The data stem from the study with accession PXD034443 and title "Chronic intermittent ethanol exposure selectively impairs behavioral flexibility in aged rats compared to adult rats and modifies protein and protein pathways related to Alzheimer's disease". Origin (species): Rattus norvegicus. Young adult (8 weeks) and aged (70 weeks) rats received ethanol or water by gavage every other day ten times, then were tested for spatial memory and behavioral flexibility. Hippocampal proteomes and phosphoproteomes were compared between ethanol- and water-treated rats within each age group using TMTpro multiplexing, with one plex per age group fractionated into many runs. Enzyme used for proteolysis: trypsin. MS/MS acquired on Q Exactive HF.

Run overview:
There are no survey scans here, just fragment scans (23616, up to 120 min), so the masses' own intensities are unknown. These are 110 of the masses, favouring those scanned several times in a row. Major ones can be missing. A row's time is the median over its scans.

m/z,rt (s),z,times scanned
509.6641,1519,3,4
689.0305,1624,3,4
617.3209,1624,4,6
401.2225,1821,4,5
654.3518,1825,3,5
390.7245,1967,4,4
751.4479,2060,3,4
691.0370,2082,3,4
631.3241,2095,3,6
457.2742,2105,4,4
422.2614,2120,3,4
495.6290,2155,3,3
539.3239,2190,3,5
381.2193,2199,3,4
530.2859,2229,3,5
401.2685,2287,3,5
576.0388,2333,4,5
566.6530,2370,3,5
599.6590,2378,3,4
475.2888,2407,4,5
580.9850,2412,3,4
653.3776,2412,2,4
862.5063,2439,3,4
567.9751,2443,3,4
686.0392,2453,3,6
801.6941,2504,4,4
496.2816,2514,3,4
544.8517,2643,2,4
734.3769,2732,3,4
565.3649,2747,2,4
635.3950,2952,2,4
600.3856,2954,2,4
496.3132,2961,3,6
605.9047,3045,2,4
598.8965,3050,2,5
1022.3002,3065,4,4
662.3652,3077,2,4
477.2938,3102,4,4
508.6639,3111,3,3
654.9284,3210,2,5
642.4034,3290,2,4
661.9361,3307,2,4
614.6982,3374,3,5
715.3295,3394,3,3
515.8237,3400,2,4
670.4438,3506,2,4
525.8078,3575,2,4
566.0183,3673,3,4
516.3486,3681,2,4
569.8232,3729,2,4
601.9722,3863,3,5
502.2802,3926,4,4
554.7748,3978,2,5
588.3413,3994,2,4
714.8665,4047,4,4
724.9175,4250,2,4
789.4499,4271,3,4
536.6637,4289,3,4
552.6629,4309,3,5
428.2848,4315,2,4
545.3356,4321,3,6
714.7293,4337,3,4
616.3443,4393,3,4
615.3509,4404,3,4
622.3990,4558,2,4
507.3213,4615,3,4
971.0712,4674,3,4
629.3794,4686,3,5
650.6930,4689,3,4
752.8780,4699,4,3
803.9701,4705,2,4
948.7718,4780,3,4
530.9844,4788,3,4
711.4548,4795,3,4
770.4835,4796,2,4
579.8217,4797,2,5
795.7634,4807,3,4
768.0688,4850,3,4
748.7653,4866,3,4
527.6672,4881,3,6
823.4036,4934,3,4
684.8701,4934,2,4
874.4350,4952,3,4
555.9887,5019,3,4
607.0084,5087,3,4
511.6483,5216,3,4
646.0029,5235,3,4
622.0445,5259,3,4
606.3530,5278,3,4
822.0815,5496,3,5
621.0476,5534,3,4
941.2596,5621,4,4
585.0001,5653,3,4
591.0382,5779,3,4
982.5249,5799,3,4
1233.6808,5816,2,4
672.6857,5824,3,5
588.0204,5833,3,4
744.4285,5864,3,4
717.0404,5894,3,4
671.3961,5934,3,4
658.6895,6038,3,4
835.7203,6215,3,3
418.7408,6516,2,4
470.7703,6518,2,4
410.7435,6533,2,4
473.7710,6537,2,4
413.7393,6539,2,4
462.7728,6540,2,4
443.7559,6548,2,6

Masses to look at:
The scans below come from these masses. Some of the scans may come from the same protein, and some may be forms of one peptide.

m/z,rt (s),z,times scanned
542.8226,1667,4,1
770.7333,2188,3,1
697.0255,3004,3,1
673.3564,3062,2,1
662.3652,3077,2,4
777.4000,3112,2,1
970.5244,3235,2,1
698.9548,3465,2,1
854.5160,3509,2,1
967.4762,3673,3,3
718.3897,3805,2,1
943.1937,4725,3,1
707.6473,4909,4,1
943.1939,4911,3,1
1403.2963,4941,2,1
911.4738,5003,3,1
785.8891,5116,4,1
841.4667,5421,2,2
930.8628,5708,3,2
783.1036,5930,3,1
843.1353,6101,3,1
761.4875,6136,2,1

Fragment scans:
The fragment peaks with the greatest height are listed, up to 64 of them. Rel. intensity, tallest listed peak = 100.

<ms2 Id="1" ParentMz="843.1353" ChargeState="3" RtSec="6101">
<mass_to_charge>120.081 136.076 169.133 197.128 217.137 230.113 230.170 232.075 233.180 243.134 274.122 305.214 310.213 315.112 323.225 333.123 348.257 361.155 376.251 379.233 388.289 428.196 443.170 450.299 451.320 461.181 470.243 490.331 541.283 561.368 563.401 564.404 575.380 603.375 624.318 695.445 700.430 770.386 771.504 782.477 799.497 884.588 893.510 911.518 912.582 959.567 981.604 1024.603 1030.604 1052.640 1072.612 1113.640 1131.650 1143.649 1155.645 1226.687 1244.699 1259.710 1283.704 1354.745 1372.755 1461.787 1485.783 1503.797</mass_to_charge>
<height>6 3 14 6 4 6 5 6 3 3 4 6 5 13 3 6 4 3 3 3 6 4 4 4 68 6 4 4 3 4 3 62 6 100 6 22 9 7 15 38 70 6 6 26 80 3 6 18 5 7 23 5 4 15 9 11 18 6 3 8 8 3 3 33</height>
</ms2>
Assignments:
* 451.320 = y1 +K[TMTpro]
* 564.404 = y2 +I
* 695.445 = y3 +M
* 782.477 = y4 +S
* 911.518 = y5 +E
* 1024.603 = y6 +L
* 1155.645 = y7 +M
* 1283.704 = y8 +Q
* 376.251 = b1 +[TMTpro]-A
* 603.375 = b3 +GK[Acetyl]
* 700.430 = b4 +P
* 799.497 = b5 +V
* 912.582 = b6 +I
* 1072.612 = b7 +C[Carbamidomethyl]
* 1143.649 = b8 +A
* 1244.699 = b9 +T
* 1372.755 = b10 +Q
* 1503.797 = b11 +M
* 893.510 = y5-H2O
* 1226.687 = b9-H2O
* 1354.745 = b10-H2O
* 1485.783 = b11-H2O
* 348.257 = a1
* 575.380 = a3
* 771.504 = a5
* 884.588 = a6
* 169.133 = internal PV-CO
* 197.128 = internal PV
* 230.113 = internal TQ
* 232.075 = internal C[Carbamidomethyl]A
* 243.134 = internal LE
* 274.122 = internal IC[Carbamidomethyl]
* 310.213 = internal PVI
* 315.112 = internal C[Carbamidomethyl]AT-H2O
* 333.123 = internal C[Carbamidomethyl]AT
* 361.155 = internal TQM
* 461.181 = internal C[Carbamidomethyl]ATQ
* 470.243 = internal PVIC[Carbamidomethyl]
* 541.283 = internal PVIC[Carbamidomethyl]A
* 305.214 = intact tag
Proposed peptide: [TMTpro]-AGK[Acetyl]PVIC[Carbamidomethyl]ATQMLESMIK[TMTpro] (0.90)

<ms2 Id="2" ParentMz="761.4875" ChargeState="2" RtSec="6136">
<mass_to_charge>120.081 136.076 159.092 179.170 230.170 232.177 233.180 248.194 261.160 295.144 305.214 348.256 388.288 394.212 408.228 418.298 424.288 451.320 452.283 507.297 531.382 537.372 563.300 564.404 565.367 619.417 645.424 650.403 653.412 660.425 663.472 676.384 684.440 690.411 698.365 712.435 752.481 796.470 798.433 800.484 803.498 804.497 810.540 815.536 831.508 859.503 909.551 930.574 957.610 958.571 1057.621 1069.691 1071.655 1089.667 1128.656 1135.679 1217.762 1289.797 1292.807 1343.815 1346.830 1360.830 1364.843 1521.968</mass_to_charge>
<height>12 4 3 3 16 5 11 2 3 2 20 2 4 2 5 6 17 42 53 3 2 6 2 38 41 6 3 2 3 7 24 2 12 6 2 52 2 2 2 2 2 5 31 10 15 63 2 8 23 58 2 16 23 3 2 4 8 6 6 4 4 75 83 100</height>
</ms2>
Assignments:
* 451.320 = y1 +K[TMTpro]
* 564.404 = y2 +L
* 663.472 = y3 +V
* 810.540 = y4 +F
* 957.610 = y5 +F
* 452.283 = b1 +[TMTpro]-F
* 565.367 = b2 +L
* 712.435 = b3 +F
* 859.503 = b4 +F
* 958.571 = b5 +V
* 1071.655 = b6 +L
* 424.288 = a1
* 537.372 = a2
* 684.440 = a3
* 831.508 = a4
* 930.574 = a5
* 752.481 = parent-H2O²⁺
* 1521.968 = parent
* 261.160 = internal LF
* 295.144 = internal FF
* 394.212 = internal FFV
* 408.228 = internal LFF
* 507.297 = internal LFFV
* 120.081 = imm. F
* 305.214 = intact tag
Proposed peptide: [TMTpro]-FLFFVLK[TMTpro] (0.99)

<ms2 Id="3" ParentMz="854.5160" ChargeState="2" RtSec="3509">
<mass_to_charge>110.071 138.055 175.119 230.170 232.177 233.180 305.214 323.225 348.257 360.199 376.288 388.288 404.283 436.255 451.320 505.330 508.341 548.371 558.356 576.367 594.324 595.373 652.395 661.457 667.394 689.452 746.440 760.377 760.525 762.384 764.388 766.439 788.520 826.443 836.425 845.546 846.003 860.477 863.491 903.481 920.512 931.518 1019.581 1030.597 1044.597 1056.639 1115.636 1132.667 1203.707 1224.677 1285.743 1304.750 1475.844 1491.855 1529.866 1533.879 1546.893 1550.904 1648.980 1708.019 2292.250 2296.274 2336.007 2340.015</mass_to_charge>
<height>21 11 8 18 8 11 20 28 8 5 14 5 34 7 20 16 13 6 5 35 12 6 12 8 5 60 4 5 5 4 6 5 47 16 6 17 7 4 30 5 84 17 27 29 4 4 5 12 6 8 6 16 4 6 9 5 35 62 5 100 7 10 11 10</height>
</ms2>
Assignments:
* 451.320 = y1 +K[TMTpro]
* 508.341 = y2 +G
* 595.373 = y3 +S
* 652.395 = y4 +G
* 766.439 = y5 +N
* 863.491 = y6 +P
* 920.512 = y7 +G
* 1019.581 = y8 +V
* 1132.667 = y9 +L
* 1203.707 = y10 +A
* 1304.750 = y11 +T
* 404.283 = b1 +[TMTpro]-V
* 505.330 = b2 +T
* 576.367 = b3 +A
* 689.452 = b4 +L
* 788.520 = b5 +V
* 845.546 = b6 +G
* 1056.639 = b8 +PN
* 903.481 = y7-NH3
* 1115.636 = y9-NH3
* 558.356 = b3-H2O
* 376.288 = a1
* 548.371 = a3
* 661.457 = a4
* 760.525 = a5
* 846.003 = parent-NH3²⁺
* 1708.019 = parent
* 305.214 = intact tag
Proposed peptide: [TMTpro]-VTALVGPNGSGK[TMTpro] (0.99)

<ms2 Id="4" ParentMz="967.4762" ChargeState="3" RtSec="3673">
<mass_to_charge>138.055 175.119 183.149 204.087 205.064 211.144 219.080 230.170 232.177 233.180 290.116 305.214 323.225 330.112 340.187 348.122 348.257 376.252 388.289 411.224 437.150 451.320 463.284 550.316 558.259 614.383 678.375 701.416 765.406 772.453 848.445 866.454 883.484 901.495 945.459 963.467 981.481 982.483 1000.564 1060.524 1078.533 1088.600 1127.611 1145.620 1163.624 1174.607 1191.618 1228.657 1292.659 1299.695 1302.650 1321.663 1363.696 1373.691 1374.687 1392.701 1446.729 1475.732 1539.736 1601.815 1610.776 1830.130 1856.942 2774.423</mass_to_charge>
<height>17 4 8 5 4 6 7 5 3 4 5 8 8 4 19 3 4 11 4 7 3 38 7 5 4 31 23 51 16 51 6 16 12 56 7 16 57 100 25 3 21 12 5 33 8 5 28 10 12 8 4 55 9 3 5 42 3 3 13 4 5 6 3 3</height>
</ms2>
Assignments:
* 451.320 = y1 +K[TMTpro]
* 614.383 = y2 +Y
* 701.416 = y3 +S
* 772.453 = y4 +A
* 901.495 = y5 +E
* 1000.564 = y6 +V
* 376.252 = b1 +[TMTpro]-A
* 463.284 = b2 +S
* 550.316 = b3 +S
* 678.375 = b4 +Q
* 765.406 = b5 +S
* 866.454 = b6 +T
* 981.481 = b7 +D
* 1078.533 = b8 +P
* 1191.618 = b9 +L
* 883.484 = y5-H2O
* 848.445 = b6-H2O
* 963.467 = b7-H2O
* 1060.524 = b8-H2O
* 1302.650 = b10-H2O
* 1373.691 = b11-H2O
* 348.257 = a1
* 1163.624 = a9
* 183.149 = internal PL-CO
* 205.064 = internal M[Oxidation]G
* 211.144 = internal PL
* 219.080 = internal AM[Oxidation]
* 290.116 = internal AM[Oxidation]A
* 330.112 = internal EAM[Oxidation]-H2O
* 340.187 = internal PLE
* 348.122 = internal EAM[Oxidation]
* 411.224 = internal PLEA
* 437.150 = internal AM[Oxidation]AM[Oxidation]
* 558.259 = internal PLEAM[Oxidation]
* 305.214 = intact tag
* 1374.687 = b11-H2O 13C
Proposed peptide: [TMTpro]-ASSQSTDPLEAM[Oxidation]AM[Oxidation]GSVEASYK[TMTpro] (0.99)

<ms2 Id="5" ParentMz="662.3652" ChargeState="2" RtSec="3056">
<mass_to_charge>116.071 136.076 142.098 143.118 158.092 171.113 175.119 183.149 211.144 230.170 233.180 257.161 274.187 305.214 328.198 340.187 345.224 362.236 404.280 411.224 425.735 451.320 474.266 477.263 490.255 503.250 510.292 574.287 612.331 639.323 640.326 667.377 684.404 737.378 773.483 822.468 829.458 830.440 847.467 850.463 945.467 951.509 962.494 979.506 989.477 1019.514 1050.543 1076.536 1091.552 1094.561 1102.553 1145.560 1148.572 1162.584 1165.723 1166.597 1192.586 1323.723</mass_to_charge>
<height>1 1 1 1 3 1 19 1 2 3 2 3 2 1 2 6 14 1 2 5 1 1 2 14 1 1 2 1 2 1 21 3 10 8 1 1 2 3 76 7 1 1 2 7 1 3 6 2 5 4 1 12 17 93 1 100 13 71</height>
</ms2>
Assignments:
* 175.119 = y1 +R
* 274.187 = y2 +V
* 345.224 = y3 +A
* 474.266 = y4 +E
* 684.404 = y6 +PL
* 847.467 = y7 +Y
* 962.494 = y8 +D
* 362.236 = b1 +[TMTpro]-G
* 477.263 = b2 +D
* 640.326 = b3 +Y
* 737.378 = b4 +P
* 850.463 = b5 +L
* 979.506 = b6 +E
* 1050.543 = b7 +A
* 158.092 = y1-NH3
* 257.161 = y2-NH3
* 328.198 = y3-NH3
* 667.377 = y6-NH3
* 829.458 = y7-H2O
* 830.440 = y7-NH3
* 945.467 = y8-NH3
* 612.331 = a3
* 822.468 = a5
* 951.509 = a6
* 1323.723 = parent
* 340.187 = internal PLE
* 411.224 = internal PLEA
* 503.250 = internal YPLE
* 510.292 = internal PLEAV
* 136.076 = imm. Y
* 305.214 = intact tag
Proposed peptide: [TMTpro]-GDYPLEAVR (0.99)

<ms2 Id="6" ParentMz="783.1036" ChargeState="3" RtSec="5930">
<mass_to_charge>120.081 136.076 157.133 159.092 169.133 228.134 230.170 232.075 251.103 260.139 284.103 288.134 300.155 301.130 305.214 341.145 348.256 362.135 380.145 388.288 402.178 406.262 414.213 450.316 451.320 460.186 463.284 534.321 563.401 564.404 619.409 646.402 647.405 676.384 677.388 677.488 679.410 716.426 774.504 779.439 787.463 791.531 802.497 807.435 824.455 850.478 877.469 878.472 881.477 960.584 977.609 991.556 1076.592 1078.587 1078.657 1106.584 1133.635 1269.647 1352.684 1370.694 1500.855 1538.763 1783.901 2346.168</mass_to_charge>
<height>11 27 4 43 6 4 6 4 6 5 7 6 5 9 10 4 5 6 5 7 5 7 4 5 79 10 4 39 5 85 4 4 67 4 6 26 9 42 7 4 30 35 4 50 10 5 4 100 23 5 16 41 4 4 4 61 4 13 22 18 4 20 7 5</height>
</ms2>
Assignments:
* 451.320 = y1 +K[TMTpro]
* 564.404 = y2 +L
* 677.488 = y3 +L
* 791.531 = y4 +N
* 977.609 = y5 +W
* 1078.657 = y6 +T
* 406.262 = b1 +[TMTpro]-T
* 463.284 = b2 +G
* 534.321 = b3 +A
* 647.405 = b4 +I
* 807.435 = b5 +C[Carbamidomethyl]
* 878.472 = b6 +A
* 991.556 = b7 +I
* 1106.584 = b8 +D
* 1269.647 = b9 +Y
* 1370.694 = b10 +T
* 1783.901 = b13 +WNL
* 774.504 = y4-NH3
* 960.584 = y5-NH3
* 1352.684 = b10-H2O
* 1538.763 = b11-H2O
* 619.409 = a4
* 779.439 = a5
* 850.478 = a6
* 1078.587 = a8
* 228.134 = internal NL
* 232.075 = internal C[Carbamidomethyl]A
* 260.139 = internal TW-CO
* 288.134 = internal TW
* 300.155 = internal AID
* 301.130 = internal WN
* 362.135 = internal DYT-H2O
* 380.145 = internal DYT
* 402.178 = internal TWN
* 414.213 = internal WNL
* 460.186 = internal C[Carbamidomethyl]AID
* 136.076 = imm. Y
* 159.092 = imm. W
* 305.214 = intact tag
Proposed peptide: [TMTpro]-TGAIC[Carbamidomethyl]AIDYTWNLLK[TMTpro] (0.99)

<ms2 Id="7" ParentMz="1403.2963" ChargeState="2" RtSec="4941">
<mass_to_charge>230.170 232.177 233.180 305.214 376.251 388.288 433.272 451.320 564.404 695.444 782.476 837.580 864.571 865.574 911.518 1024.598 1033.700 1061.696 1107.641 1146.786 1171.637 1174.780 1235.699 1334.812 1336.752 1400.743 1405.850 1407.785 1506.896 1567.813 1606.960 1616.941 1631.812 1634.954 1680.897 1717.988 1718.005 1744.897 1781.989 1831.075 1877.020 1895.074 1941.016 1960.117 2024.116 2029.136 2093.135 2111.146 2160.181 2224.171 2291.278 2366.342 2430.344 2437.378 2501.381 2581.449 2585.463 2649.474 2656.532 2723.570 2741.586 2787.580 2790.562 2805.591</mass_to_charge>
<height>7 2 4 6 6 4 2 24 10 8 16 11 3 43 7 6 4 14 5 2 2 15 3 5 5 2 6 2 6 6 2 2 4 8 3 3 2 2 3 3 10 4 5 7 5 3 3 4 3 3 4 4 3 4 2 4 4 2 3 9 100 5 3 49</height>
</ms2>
Compared with scan 1, this peptide measures about 278.19 Da heavier. Shared peaks include scan 1's b1, y1, y2, y3, y4, y5 and y6. Shifted by that mass: that scan's b11 to 1781.989.
Assignments:
* 451.320 = y1 +K[TMTpro]
* 564.404 = y2 +I
* 695.444 = y3 +M
* 782.476 = y4 +S
* 911.518 = y5 +E
* 1024.598 = y6 +L
* 1171.637 = y7 +M[Oxidation]
* 1400.743 = y9 +TQ
* 1631.812 = y11 +C[Carbamidomethyl]A
* 1744.897 = y12 +I
* 1941.016 = y14 +PV
* 2430.344 = y16 +GK[TMTpro]
* 376.251 = b1 +[TMTpro]-A
* 433.272 = b2 +G
* 865.574 = b3 +K[TMTpro]
* 1061.696 = b5 +PV
* 1174.780 = b6 +I
* 1334.812 = b7 +C[Carbamidomethyl]
* 1405.850 = b8 +A
* 1506.896 = b9 +T
* 1634.954 = b10 +Q
* 1781.989 = b11 +M[Oxidation]
* 1895.074 = b12 +L
* 2024.116 = b13 +E
* 2111.146 = b14 +S
* 1107.641 = y7-CH4SO
* 1235.699 = y8-CH4SO
* 1336.752 = y9-CH4SO
* 1407.785 = y10-CH4SO
* 1567.813 = y11-CH4SO
* 1680.897 = y12-CH4SO
* 1877.020 = y14-CH4SO
* 2366.342 = y16-CH4SO
* 1616.941 = b10-H2O
* 1717.988 = b11-CH4SO
* 1831.075 = b12-CH4SO
* 1960.117 = b13-CH4SO
* 2093.135 = b14-H2O
* 2224.171 = b15-H2O
* 2291.278 = b16-CH4SO
* 837.580 = a3
* 1033.700 = a5
* 1146.786 = a6
* 1606.960 = a10
* 2805.591 = parent
* 305.214 = intact tag
Proposed peptide: [TMTpro]-AGK[TMTpro]PVIC[Carbamidomethyl]ATQM[Oxidation]LESMIK[TMTpro] (0.99)

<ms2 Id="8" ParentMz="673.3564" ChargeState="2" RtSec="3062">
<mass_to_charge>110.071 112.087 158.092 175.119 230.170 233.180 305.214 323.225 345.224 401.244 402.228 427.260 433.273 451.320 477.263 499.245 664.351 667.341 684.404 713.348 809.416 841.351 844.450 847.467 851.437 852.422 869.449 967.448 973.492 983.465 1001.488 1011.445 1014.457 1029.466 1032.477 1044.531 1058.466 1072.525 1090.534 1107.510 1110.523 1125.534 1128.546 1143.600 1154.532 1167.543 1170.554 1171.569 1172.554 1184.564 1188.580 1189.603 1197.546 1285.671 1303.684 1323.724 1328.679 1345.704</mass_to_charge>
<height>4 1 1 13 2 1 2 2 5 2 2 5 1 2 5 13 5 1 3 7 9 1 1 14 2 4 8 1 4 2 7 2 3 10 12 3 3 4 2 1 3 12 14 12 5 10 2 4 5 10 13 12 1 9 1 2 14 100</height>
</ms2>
Relative to scan 5, this peptide measures about 21.98 Da heavier. Recurring here: that scan's y1, y3, y6 and y7. Moved by the same mass: that scan's b2 to 499.245, b6 to 1001.488, b7 to 1072.525.
Assignments:
* 175.119 = y1 +R
* 345.224 = y3 +AV
* 684.404 = y6 +PLE
* 847.467 = y7 +Y
* 499.245 = b2 +[TMTpro]-GD[Cation:Na]
* 1001.488 = b6
* 1072.525 = b7 +A
* 158.092 = y1-NH3
* 967.448 = y8-NH3
* 973.492 = a6
* 1044.531 = a7
* 664.351 = parent-H2O²⁺
* 1345.704 = parent
* 112.087 = imm. R-NH3
* 305.214 = intact tag
Proposed peptide: [TMTpro]-GDYPLEAVR and a sodium ion in place of a proton (+21.982 Da), position not fixed by the fragments (0.90)

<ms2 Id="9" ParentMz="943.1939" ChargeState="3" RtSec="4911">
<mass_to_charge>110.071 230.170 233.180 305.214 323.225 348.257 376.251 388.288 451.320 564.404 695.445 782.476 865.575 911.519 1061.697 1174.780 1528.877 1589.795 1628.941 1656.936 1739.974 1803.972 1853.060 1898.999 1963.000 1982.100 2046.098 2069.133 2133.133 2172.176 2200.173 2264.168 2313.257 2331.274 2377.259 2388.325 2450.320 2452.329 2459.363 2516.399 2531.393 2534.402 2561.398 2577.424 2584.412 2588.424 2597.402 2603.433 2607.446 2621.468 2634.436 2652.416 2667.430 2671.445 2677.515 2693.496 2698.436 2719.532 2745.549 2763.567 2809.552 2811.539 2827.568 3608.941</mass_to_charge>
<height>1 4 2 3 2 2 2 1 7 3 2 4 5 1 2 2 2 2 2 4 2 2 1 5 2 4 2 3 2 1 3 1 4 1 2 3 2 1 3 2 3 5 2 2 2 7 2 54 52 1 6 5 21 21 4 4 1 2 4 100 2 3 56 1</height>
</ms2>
Assignments: nothing assigned
Proposed peptide: none found

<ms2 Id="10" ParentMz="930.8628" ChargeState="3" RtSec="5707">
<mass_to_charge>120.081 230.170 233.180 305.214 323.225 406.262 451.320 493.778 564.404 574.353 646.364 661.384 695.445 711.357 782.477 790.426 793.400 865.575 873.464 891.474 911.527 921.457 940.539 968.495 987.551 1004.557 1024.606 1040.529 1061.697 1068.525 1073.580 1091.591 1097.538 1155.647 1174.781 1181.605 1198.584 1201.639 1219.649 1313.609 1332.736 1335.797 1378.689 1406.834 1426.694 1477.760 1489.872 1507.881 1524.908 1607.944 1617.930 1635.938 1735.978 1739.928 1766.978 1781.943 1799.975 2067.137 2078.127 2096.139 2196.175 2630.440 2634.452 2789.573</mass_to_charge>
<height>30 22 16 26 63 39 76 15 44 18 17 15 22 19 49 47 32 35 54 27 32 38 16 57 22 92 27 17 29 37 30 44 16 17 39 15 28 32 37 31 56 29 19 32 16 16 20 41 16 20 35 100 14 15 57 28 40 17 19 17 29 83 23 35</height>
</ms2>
Assignments: nothing assigned
Proposed peptide: no peptide assigned

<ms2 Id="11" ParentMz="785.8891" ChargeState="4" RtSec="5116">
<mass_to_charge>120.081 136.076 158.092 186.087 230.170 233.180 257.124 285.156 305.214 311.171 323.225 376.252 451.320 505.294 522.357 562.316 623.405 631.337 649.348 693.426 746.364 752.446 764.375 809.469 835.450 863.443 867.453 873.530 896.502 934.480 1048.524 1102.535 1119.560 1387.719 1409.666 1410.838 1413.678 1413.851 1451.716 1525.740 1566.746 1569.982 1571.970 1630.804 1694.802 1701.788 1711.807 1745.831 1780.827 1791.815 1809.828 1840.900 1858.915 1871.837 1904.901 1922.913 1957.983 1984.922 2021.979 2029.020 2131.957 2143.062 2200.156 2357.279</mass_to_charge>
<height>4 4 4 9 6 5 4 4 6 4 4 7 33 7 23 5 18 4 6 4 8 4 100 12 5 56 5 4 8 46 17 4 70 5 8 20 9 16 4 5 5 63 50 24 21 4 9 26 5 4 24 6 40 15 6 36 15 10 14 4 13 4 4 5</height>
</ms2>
Assignments:
* 451.320 = y1 +K[TMTpro]
* 522.357 = y2 +A
* 623.405 = y3 +T
* 752.446 = y4 +E
* 809.469 = y5 +G
* 896.502 = y6 +S
* 1566.746 = y11
* 1694.802 = y13 +GA
* 1809.828 = y14 +D
* 1922.913 = y15 +L
* 2021.979 = y16 +V
* 376.252 = b1 +[TMTpro]-A
* 505.294 = b2 +E
* 562.316 = b3 +G
* 649.348 = b4 +S
* 764.375 = b5 +D
* 863.443 = b6 +V
* 934.480 = b7 +A
* 1048.524 = b8 +N
* 1119.560 = b9 +A
* 1711.807 = b15
* 1871.837 = b16 +C[Carbamidomethyl]
* 1984.922 = b17 +I
* 2131.957 = b18 +M[Oxidation]
* 1630.804 = y13-CH4SO
* 1745.831 = y14-CH4SO
* 1791.815 = y14-H2O
* 1858.915 = y15-CH4SO
* 1904.901 = y15-H2O
* 1957.983 = y16-CH4SO
* 2029.020 = y17-CH4SO
* 2143.062 = y18-CH4SO
* 631.337 = b4-H2O
* 746.364 = b5-H2O
* 1102.535 = b9-NH3
* 835.450 = a6
* 158.092 = internal AN-CO
* 186.087 = internal AN
* 257.124 = internal ANA
* 285.156 = internal VAN
* 305.214 = intact tag
Proposed peptide: [TMTpro]-AEGSDVANAVLDGADC[Carbamidomethyl]IM[Oxidation]LSGETAK[TMTpro] with a sodium ion in place of a proton (+21.982 Da); the site is not settled (0.90)

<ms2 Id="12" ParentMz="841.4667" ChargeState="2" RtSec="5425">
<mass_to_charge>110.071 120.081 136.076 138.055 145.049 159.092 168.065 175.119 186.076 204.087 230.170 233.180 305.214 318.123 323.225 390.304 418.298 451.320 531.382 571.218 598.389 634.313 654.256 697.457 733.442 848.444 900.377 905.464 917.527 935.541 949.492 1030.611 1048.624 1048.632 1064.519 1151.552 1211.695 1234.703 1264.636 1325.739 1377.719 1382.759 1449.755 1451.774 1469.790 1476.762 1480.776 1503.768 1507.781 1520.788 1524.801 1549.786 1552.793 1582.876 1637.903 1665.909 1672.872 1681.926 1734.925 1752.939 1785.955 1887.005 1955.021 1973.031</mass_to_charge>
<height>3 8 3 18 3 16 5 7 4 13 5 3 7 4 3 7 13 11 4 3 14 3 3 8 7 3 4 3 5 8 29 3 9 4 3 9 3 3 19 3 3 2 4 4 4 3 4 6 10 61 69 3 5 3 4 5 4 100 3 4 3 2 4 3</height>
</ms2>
Assignments:
* 175.119 = y1 +R
* 634.313 = y4 +WLC[Carbamidomethyl]
* 848.444 = y6 +TL
* 949.492 = y7 +T
* 1064.519 = y8 +D
* 1151.552 = y9 +S
* 1264.636 = y10 +L
* 418.298 = b1 +[TMTpro]-I
* 531.382 = b2 +L
* 733.442 = b4 +SD
* 935.541 = b6 +TT
* 1048.624 = b7 +L
* 1234.703 = b8 +W
* 318.123 = y2-NH3
* 917.527 = b6-H2O
* 1030.611 = b7-H2O
* 390.304 = a1
* 1681.926 = parent
* 159.092 = imm. W
* 305.214 = intact tag
Proposed peptide: [TMTpro]-ILSDTTLWLC[Carbamidomethyl]R (0.99)

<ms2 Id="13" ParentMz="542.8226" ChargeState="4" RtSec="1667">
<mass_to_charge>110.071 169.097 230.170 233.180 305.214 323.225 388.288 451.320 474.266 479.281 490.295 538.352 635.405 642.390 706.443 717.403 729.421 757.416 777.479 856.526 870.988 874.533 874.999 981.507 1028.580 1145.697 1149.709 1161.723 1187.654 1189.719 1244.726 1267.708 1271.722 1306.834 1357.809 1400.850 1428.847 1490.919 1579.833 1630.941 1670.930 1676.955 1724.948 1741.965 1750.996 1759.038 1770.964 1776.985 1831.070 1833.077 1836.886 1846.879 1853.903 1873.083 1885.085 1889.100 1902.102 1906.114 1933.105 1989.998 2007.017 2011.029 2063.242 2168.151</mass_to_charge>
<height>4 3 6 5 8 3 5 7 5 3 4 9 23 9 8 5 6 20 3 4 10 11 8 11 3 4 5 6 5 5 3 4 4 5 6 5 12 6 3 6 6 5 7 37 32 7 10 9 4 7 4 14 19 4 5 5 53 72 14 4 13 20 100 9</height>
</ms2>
Assignments: nothing assigned
Proposed peptide: none found

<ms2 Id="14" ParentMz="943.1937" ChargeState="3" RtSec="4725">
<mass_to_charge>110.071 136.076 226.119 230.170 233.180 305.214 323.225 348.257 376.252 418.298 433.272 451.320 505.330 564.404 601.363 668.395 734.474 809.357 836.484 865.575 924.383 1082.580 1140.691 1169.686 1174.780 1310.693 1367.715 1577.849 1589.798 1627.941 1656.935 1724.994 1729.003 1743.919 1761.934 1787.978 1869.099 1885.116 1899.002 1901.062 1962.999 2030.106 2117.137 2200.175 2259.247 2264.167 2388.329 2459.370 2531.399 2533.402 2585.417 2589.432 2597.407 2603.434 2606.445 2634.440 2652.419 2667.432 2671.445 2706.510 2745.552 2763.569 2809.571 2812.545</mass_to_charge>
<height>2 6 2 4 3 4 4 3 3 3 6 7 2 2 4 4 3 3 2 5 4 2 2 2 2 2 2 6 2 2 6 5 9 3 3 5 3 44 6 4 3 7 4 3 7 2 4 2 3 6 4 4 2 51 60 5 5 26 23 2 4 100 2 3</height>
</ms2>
Assignments: nothing assigned
Proposed peptide: no peptide assigned

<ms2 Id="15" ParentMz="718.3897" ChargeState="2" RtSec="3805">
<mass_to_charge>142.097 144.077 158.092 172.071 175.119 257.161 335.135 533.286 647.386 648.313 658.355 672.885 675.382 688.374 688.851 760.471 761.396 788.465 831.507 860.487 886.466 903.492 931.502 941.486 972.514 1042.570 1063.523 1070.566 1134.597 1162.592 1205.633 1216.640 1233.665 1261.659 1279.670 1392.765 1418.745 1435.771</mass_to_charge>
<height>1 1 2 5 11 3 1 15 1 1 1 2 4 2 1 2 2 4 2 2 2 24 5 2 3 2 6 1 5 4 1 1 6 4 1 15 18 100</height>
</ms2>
Assignments: nothing assigned
Proposed peptide: no peptide assigned

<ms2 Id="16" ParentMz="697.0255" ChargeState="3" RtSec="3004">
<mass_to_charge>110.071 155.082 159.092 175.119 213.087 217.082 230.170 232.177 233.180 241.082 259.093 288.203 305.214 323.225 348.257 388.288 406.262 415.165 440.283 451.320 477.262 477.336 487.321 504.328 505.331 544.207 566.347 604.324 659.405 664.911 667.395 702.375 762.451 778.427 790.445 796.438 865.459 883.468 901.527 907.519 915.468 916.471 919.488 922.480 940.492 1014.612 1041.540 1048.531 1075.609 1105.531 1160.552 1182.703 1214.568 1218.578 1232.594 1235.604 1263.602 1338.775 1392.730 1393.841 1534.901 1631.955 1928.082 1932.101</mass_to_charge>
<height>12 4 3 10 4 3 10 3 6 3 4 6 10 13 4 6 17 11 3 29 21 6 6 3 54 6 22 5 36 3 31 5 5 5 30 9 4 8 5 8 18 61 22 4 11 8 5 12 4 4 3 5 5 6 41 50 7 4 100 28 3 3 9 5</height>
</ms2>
Assignments:
* 451.320 = y1 +K[TMTpro]
* 566.347 = y2 +D
* 667.395 = y3 +T
* 796.438 = y4 +E
* 883.468 = y5 +S
* 940.492 = y6 +G
* 1041.540 = y7 +T
* 406.262 = b1 +[TMTpro]-T
* 505.331 = b2 +V
* 659.405 = b4 +PG
* 790.445 = b5 +M
* 919.488 = b6 +E
* 1048.531 = b7 +E
* 778.427 = y4-H2O
* 865.459 = y5-H2O
* 922.480 = y6-H2O
* 487.321 = b2-H2O
* 477.336 = a2
* 762.451 = a5
* 415.165 = internal PGME
* 544.207 = internal PGMEE
* 305.214 = intact tag
Proposed peptide: [TMTpro]-TVPGMEETGSETDK[TMTpro] (0.99)

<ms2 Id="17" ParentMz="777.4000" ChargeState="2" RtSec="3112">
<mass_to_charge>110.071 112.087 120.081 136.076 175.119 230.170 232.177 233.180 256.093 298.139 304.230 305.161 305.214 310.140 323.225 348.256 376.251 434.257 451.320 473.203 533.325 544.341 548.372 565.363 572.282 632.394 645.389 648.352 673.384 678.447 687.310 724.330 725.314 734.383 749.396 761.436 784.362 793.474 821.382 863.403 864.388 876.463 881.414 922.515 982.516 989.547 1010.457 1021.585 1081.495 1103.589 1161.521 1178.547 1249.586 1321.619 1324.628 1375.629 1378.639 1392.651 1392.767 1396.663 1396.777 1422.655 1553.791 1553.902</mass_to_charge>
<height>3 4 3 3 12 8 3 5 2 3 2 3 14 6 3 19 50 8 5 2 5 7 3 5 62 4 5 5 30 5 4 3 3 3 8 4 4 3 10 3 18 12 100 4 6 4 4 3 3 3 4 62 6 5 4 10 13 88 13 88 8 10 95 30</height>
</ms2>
Assignments:
* 175.119 = y1 +R
* 572.282 = y4 +YSF
* 687.310 = y5 +D
* 784.362 = y6 +P
* 881.414 = y7 +P
* 1010.457 = y8 +E
* 1081.495 = y9 +A
* 1178.547 = y10 +P
* 376.251 = b1 +[TMTpro]-A
* 544.341 = b3 +PA
* 673.384 = b4 +E
* 982.516 = b7 +PPD
* 305.161 = y2-NH3
* 863.403 = y7-H2O
* 864.388 = y7-NH3
* 1161.521 = y10-NH3
* 348.256 = a1
* 645.389 = a4
* 1553.791 = parent
* 298.139 = internal PAE
* 310.140 = internal PPD
* 473.203 = internal PPDY
* 112.087 = imm. R-NH3
* 120.081 = imm. F
* 136.076 = imm. Y
* 305.214 = intact tag
Proposed peptide: [TMTpro]-APAEPPDYSFR (0.99)

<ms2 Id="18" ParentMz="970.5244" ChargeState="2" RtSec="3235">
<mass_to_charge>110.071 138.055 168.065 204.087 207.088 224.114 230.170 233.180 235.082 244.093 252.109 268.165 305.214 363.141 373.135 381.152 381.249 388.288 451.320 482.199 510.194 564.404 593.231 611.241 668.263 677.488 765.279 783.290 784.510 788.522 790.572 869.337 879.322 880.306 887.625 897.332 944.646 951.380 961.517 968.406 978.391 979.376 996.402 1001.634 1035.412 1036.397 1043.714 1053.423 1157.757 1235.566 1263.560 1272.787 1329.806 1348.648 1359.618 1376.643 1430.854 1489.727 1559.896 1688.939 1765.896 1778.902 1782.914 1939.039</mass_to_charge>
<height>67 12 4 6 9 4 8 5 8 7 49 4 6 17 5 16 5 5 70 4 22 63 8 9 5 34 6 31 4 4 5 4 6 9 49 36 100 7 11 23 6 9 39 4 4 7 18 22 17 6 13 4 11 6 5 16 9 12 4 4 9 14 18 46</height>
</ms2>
Assignments:
* 451.320 = y1 +K[TMTpro]
* 564.404 = y2 +I
* 677.488 = y3 +I
* 790.572 = y4 +L
* 887.625 = y5 +P
* 944.646 = y6 +G
* 1043.714 = y7 +V
* 1157.757 = y8 +N
* 1272.787 = y9 +D
* 1329.806 = y10 +G
* 1430.854 = y11 +T
* 1559.896 = y12 +E
* 1688.939 = y13 +E
* 252.109 = b2 +HN
* 381.152 = b3 +E
* 510.194 = b4 +E
* 611.241 = b5 +T
* 668.263 = b6 +G
* 783.290 = b7 +D
* 897.332 = b8 +N
* 996.402 = b9 +V
* 1053.423 = b10 +G
* 1263.560 = b12 +PL
* 1376.643 = b13 +I
* 1489.727 = b14 +I
* 235.082 = b2-NH3
* 363.141 = b3-H2O
* 593.231 = b5-H2O
* 765.279 = b7-H2O
* 879.322 = b8-H2O
* 880.306 = b8-NH3
* 978.391 = b9-H2O
* 979.376 = b9-NH3
* 1035.412 = b10-H2O
* 1036.397 = b10-NH3
* 1359.618 = b13-NH3
* 224.114 = a2
* 482.199 = a4
* 869.337 = a8
* 968.406 = a9
* 1235.566 = a12
* 1348.648 = a13
* 961.517 = parent-H2O²⁺
* 244.093 = internal NE
* 268.165 = internal GPL
* 373.135 = internal NEE
* 381.249 = internal GPLI
* 110.071 = imm. H
* 305.214 = intact tag
Proposed peptide: HNEETGDNVGPLIIK[TMTpro] (0.99)

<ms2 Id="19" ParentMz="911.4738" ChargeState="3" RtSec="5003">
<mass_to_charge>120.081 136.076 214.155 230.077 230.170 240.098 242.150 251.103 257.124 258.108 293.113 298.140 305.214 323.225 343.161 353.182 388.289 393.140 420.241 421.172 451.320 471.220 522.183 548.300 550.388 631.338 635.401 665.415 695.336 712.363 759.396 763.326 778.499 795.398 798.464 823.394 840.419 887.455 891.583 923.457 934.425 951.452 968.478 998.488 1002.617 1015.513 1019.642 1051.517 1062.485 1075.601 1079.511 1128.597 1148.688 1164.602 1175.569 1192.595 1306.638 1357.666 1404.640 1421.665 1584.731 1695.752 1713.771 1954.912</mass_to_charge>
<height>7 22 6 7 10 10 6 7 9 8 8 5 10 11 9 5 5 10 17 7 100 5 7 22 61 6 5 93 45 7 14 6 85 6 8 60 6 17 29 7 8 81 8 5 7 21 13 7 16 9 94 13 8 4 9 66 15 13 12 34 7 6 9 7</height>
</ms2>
Assignments:
* 451.320 = y1 +K[TMTpro]
* 550.388 = y2 +V
* 665.415 = y3 +D
* 778.499 = y4 +L
* 891.583 = y5 +L
* 1019.642 = y6 +Q
* 1148.688 = y7 +E
* 420.241 = b1 +[TMTpro]-D
* 548.300 = b2 +Q
* 695.336 = b3 +M[Oxidation]
* 823.394 = b4 +Q
* 951.452 = b5 +Q
* 1079.511 = b6 +Q
* 1192.595 = b7 +L
* 1306.638 = b8 +N
* 1421.665 = b9 +D
* 1584.731 = b10 +Y
* 1713.771 = b11 +E
* 1954.912 = b13 +QL
* 1002.617 = y6-NH3
* 631.338 = b3-CH4SO
* 759.396 = b4-CH4SO
* 887.455 = b5-CH4SO
* 934.425 = b5-NH3
* 1015.513 = b6-CH4SO
* 1062.485 = b6-NH3
* 1128.597 = b7-CH4SO
* 1175.569 = b7-NH3
* 1357.666 = b9-CH4SO
* 1404.640 = b9-NH3
* 1695.752 = b11-H2O
* 795.398 = a4
* 923.457 = a5
* 1051.517 = a6
* 1164.602 = a7
* 214.155 = internal QL-CO
* 230.077 = internal ND
* 240.098 = internal EQ-H2O
* 242.150 = internal QL
* 257.124 = internal QQ
* 258.108 = internal EQ
* 293.113 = internal YE
* 343.161 = internal LND
* 393.140 = internal NDY
* 421.172 = internal YEQ
* 471.220 = internal QLND
* 522.183 = internal NDYE
* 136.076 = imm. Y
* 305.214 = intact tag
Proposed peptide: [TMTpro]-DQM[Oxidation]QQQLNDYEQLLDVK[TMTpro] (0.99)

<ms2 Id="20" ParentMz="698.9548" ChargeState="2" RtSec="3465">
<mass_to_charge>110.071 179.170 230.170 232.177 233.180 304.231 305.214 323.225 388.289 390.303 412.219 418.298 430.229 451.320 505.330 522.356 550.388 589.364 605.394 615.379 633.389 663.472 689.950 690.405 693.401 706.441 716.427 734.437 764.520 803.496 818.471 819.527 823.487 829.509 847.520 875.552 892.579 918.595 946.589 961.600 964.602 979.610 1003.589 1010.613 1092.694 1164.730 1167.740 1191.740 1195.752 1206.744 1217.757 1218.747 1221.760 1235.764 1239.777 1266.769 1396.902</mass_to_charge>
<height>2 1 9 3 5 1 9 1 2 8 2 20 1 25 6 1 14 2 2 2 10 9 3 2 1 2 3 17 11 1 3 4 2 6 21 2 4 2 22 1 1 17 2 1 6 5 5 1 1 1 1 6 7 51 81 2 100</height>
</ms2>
Assignments:
* 451.320 = y1 +K[TMTpro]
* 550.388 = y2 +V
* 663.472 = y3 +L
* 764.520 = y4 +T
* 892.579 = y5 +Q
* 979.610 = y6 +S
* 418.298 = b1 +[TMTpro]-L
* 505.330 = b2 +S
* 633.389 = b3 +Q
* 734.437 = b4 +T
* 847.520 = b5 +L
* 946.589 = b6 +V
* 875.552 = y5-NH3
* 961.600 = y6-H2O
* 615.379 = b3-H2O
* 716.427 = b4-H2O
* 829.509 = b5-H2O
* 390.303 = a1
* 605.394 = a3
* 706.441 = a4
* 819.527 = a5
* 918.595 = a6
* 689.950 = parent-H2O²⁺
* 1396.902 = parent
* 430.229 = internal SQTL
* 305.214 = intact tag
Proposed peptide: [TMTpro]-LSQTLVK[TMTpro] (0.99)

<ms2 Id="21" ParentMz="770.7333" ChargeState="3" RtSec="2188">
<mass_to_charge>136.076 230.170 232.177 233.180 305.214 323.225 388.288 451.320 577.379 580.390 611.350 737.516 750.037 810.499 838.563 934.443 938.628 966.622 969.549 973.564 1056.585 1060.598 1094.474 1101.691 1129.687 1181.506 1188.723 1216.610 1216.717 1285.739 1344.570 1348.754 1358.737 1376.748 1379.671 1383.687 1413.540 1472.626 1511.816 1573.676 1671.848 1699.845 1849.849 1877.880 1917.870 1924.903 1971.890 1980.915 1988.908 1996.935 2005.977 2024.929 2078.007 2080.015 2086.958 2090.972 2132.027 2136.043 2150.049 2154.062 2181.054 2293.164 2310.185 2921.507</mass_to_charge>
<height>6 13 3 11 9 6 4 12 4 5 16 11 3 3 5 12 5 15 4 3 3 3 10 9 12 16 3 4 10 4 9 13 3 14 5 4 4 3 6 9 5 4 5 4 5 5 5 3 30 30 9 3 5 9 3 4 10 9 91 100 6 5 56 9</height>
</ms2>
Assignments:
* 451.320 = y1 +K[TMTpro]
* 611.350 = y2 +C[Carbamidomethyl]
* 934.443 = y4 +YC[Carbamidomethyl]
* 1094.474 = y5 +C[Carbamidomethyl]
* 1181.506 = y6 +S
* 1344.570 = y7 +Y
* 1472.626 = y8 +Q
* 1573.676 = y9 +T
* 737.516 = b1 +[TMTpro]-K[TMTpro]
* 838.563 = b2 +T
* 966.622 = b3 +Q
* 1129.687 = b4 +Y
* 1216.717 = b5 +S
* 1376.748 = b6 +C[Carbamidomethyl]
* 1699.845 = b8 +YC[Carbamidomethyl]
* 1358.737 = b6-H2O
* 938.628 = a3
* 1101.691 = a4
* 1188.723 = a5
* 1348.754 = a6
* 1671.848 = a8
* 2310.185 = parent
* 136.076 = imm. Y
* 305.214 = intact tag
Proposed peptide: [TMTpro]-K[TMTpro]TQYSC[Carbamidomethyl]YC[Carbamidomethyl]C[Carbamidomethyl]K[TMTpro] (0.99)

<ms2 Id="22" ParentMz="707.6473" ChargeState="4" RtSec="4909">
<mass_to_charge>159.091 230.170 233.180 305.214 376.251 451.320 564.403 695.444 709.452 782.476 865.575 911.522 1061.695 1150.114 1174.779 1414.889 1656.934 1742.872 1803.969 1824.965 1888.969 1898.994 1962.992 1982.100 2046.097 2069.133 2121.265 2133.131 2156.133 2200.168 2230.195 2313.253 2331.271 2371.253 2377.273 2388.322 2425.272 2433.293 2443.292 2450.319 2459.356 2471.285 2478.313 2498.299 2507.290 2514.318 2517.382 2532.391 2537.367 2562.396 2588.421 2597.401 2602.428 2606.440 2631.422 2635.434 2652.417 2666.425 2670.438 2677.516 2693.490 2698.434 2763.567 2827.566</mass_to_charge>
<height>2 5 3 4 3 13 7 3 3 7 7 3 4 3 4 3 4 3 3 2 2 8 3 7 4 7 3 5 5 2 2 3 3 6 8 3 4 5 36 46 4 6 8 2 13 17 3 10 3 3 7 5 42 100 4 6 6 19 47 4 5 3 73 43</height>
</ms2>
Assignments: nothing assigned
Proposed peptide: no confident match

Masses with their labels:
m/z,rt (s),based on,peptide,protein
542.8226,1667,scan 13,unknown,-
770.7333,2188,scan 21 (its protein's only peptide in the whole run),[TMTpro]-K[TMTpro]TQYSC[Carbamidomethyl]YC[Carbamidomethyl]C[Carbamidomethyl]K[TMTpro],Tes (rests on one peptide)
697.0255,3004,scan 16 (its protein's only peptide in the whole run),[TMTpro]-TVPGMEETGSETDK[TMTpro],Crtc1 (rests on one peptide)
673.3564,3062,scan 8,"[TMTpro]-GDYPLEAVR, carrying a sodium ion in place of a proton (+21.982 Da) at an undetermined site",Pkm
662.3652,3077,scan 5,[TMTpro]-GDYPLEAVR,Pkm
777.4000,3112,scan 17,[TMTpro]-APAEPPDYSFR,Cep170b
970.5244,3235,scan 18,HNEETGDNVGPLIIK[TMTpro],Cisd1
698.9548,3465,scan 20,[TMTpro]-LSQTLVK[TMTpro],Cep170b
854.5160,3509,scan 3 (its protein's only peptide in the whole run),[TMTpro]-VTALVGPNGSGK[TMTpro],Tap2 (or a close relative) (rests on one peptide)
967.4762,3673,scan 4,[TMTpro]-ASSQSTDPLEAM[Oxidation]AM[Oxidation]GSVEASYK[TMTpro],Pkm
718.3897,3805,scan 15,unknown,-
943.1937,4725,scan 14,unknown,-
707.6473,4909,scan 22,unknown,-
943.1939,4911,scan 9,unknown,-
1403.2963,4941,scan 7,[TMTpro]-AGK[TMTpro]PVIC[Carbamidomethyl]ATQM[Oxidation]LESMIK[TMTpro],Pkm
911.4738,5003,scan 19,[TMTpro]-DQM[Oxidation]QQQLNDYEQLLDVK[TMTpro],Lmnb1
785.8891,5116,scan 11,"[TMTpro]-AEGSDVANAVLDGADC[Carbamidomethyl]IM[Oxidation]LSGETAK[TMTpro], carrying a sodium ion in place of a proton (+21.982 Da) at an undetermined site",Pkm
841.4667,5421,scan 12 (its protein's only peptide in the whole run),[TMTpro]-ILSDTTLWLC[Carbamidomethyl]R,Pdxdc1 (rests on one peptide)
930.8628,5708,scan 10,unknown,-
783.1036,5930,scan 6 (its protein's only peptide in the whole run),[TMTpro]-TGAIC[Carbamidomethyl]AIDYTWNLLK[TMTpro],Ptpn12 (rests on one peptide)
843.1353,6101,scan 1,[TMTpro]-AGK[Acetyl]PVIC[Carbamidomethyl]ATQMLESMIK[TMTpro],Pkm
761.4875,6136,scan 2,[TMTpro]-FLFFVLK[TMTpro],Hid1

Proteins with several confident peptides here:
- Scans 1, 4, 5, 7, 8 and 11: 4 peptides of Pyruvate kinase PKM (Pkm, P11980). These scans cover residues 320-336, 343-376 and 401-422 of its 531 residues.
- Scans 17 and 20: 2 peptides of Centrosomal protein 170B (Cep170b, D4A1G8). These scans cover residues 210-220 and 1314-1320 of its 1575 residues.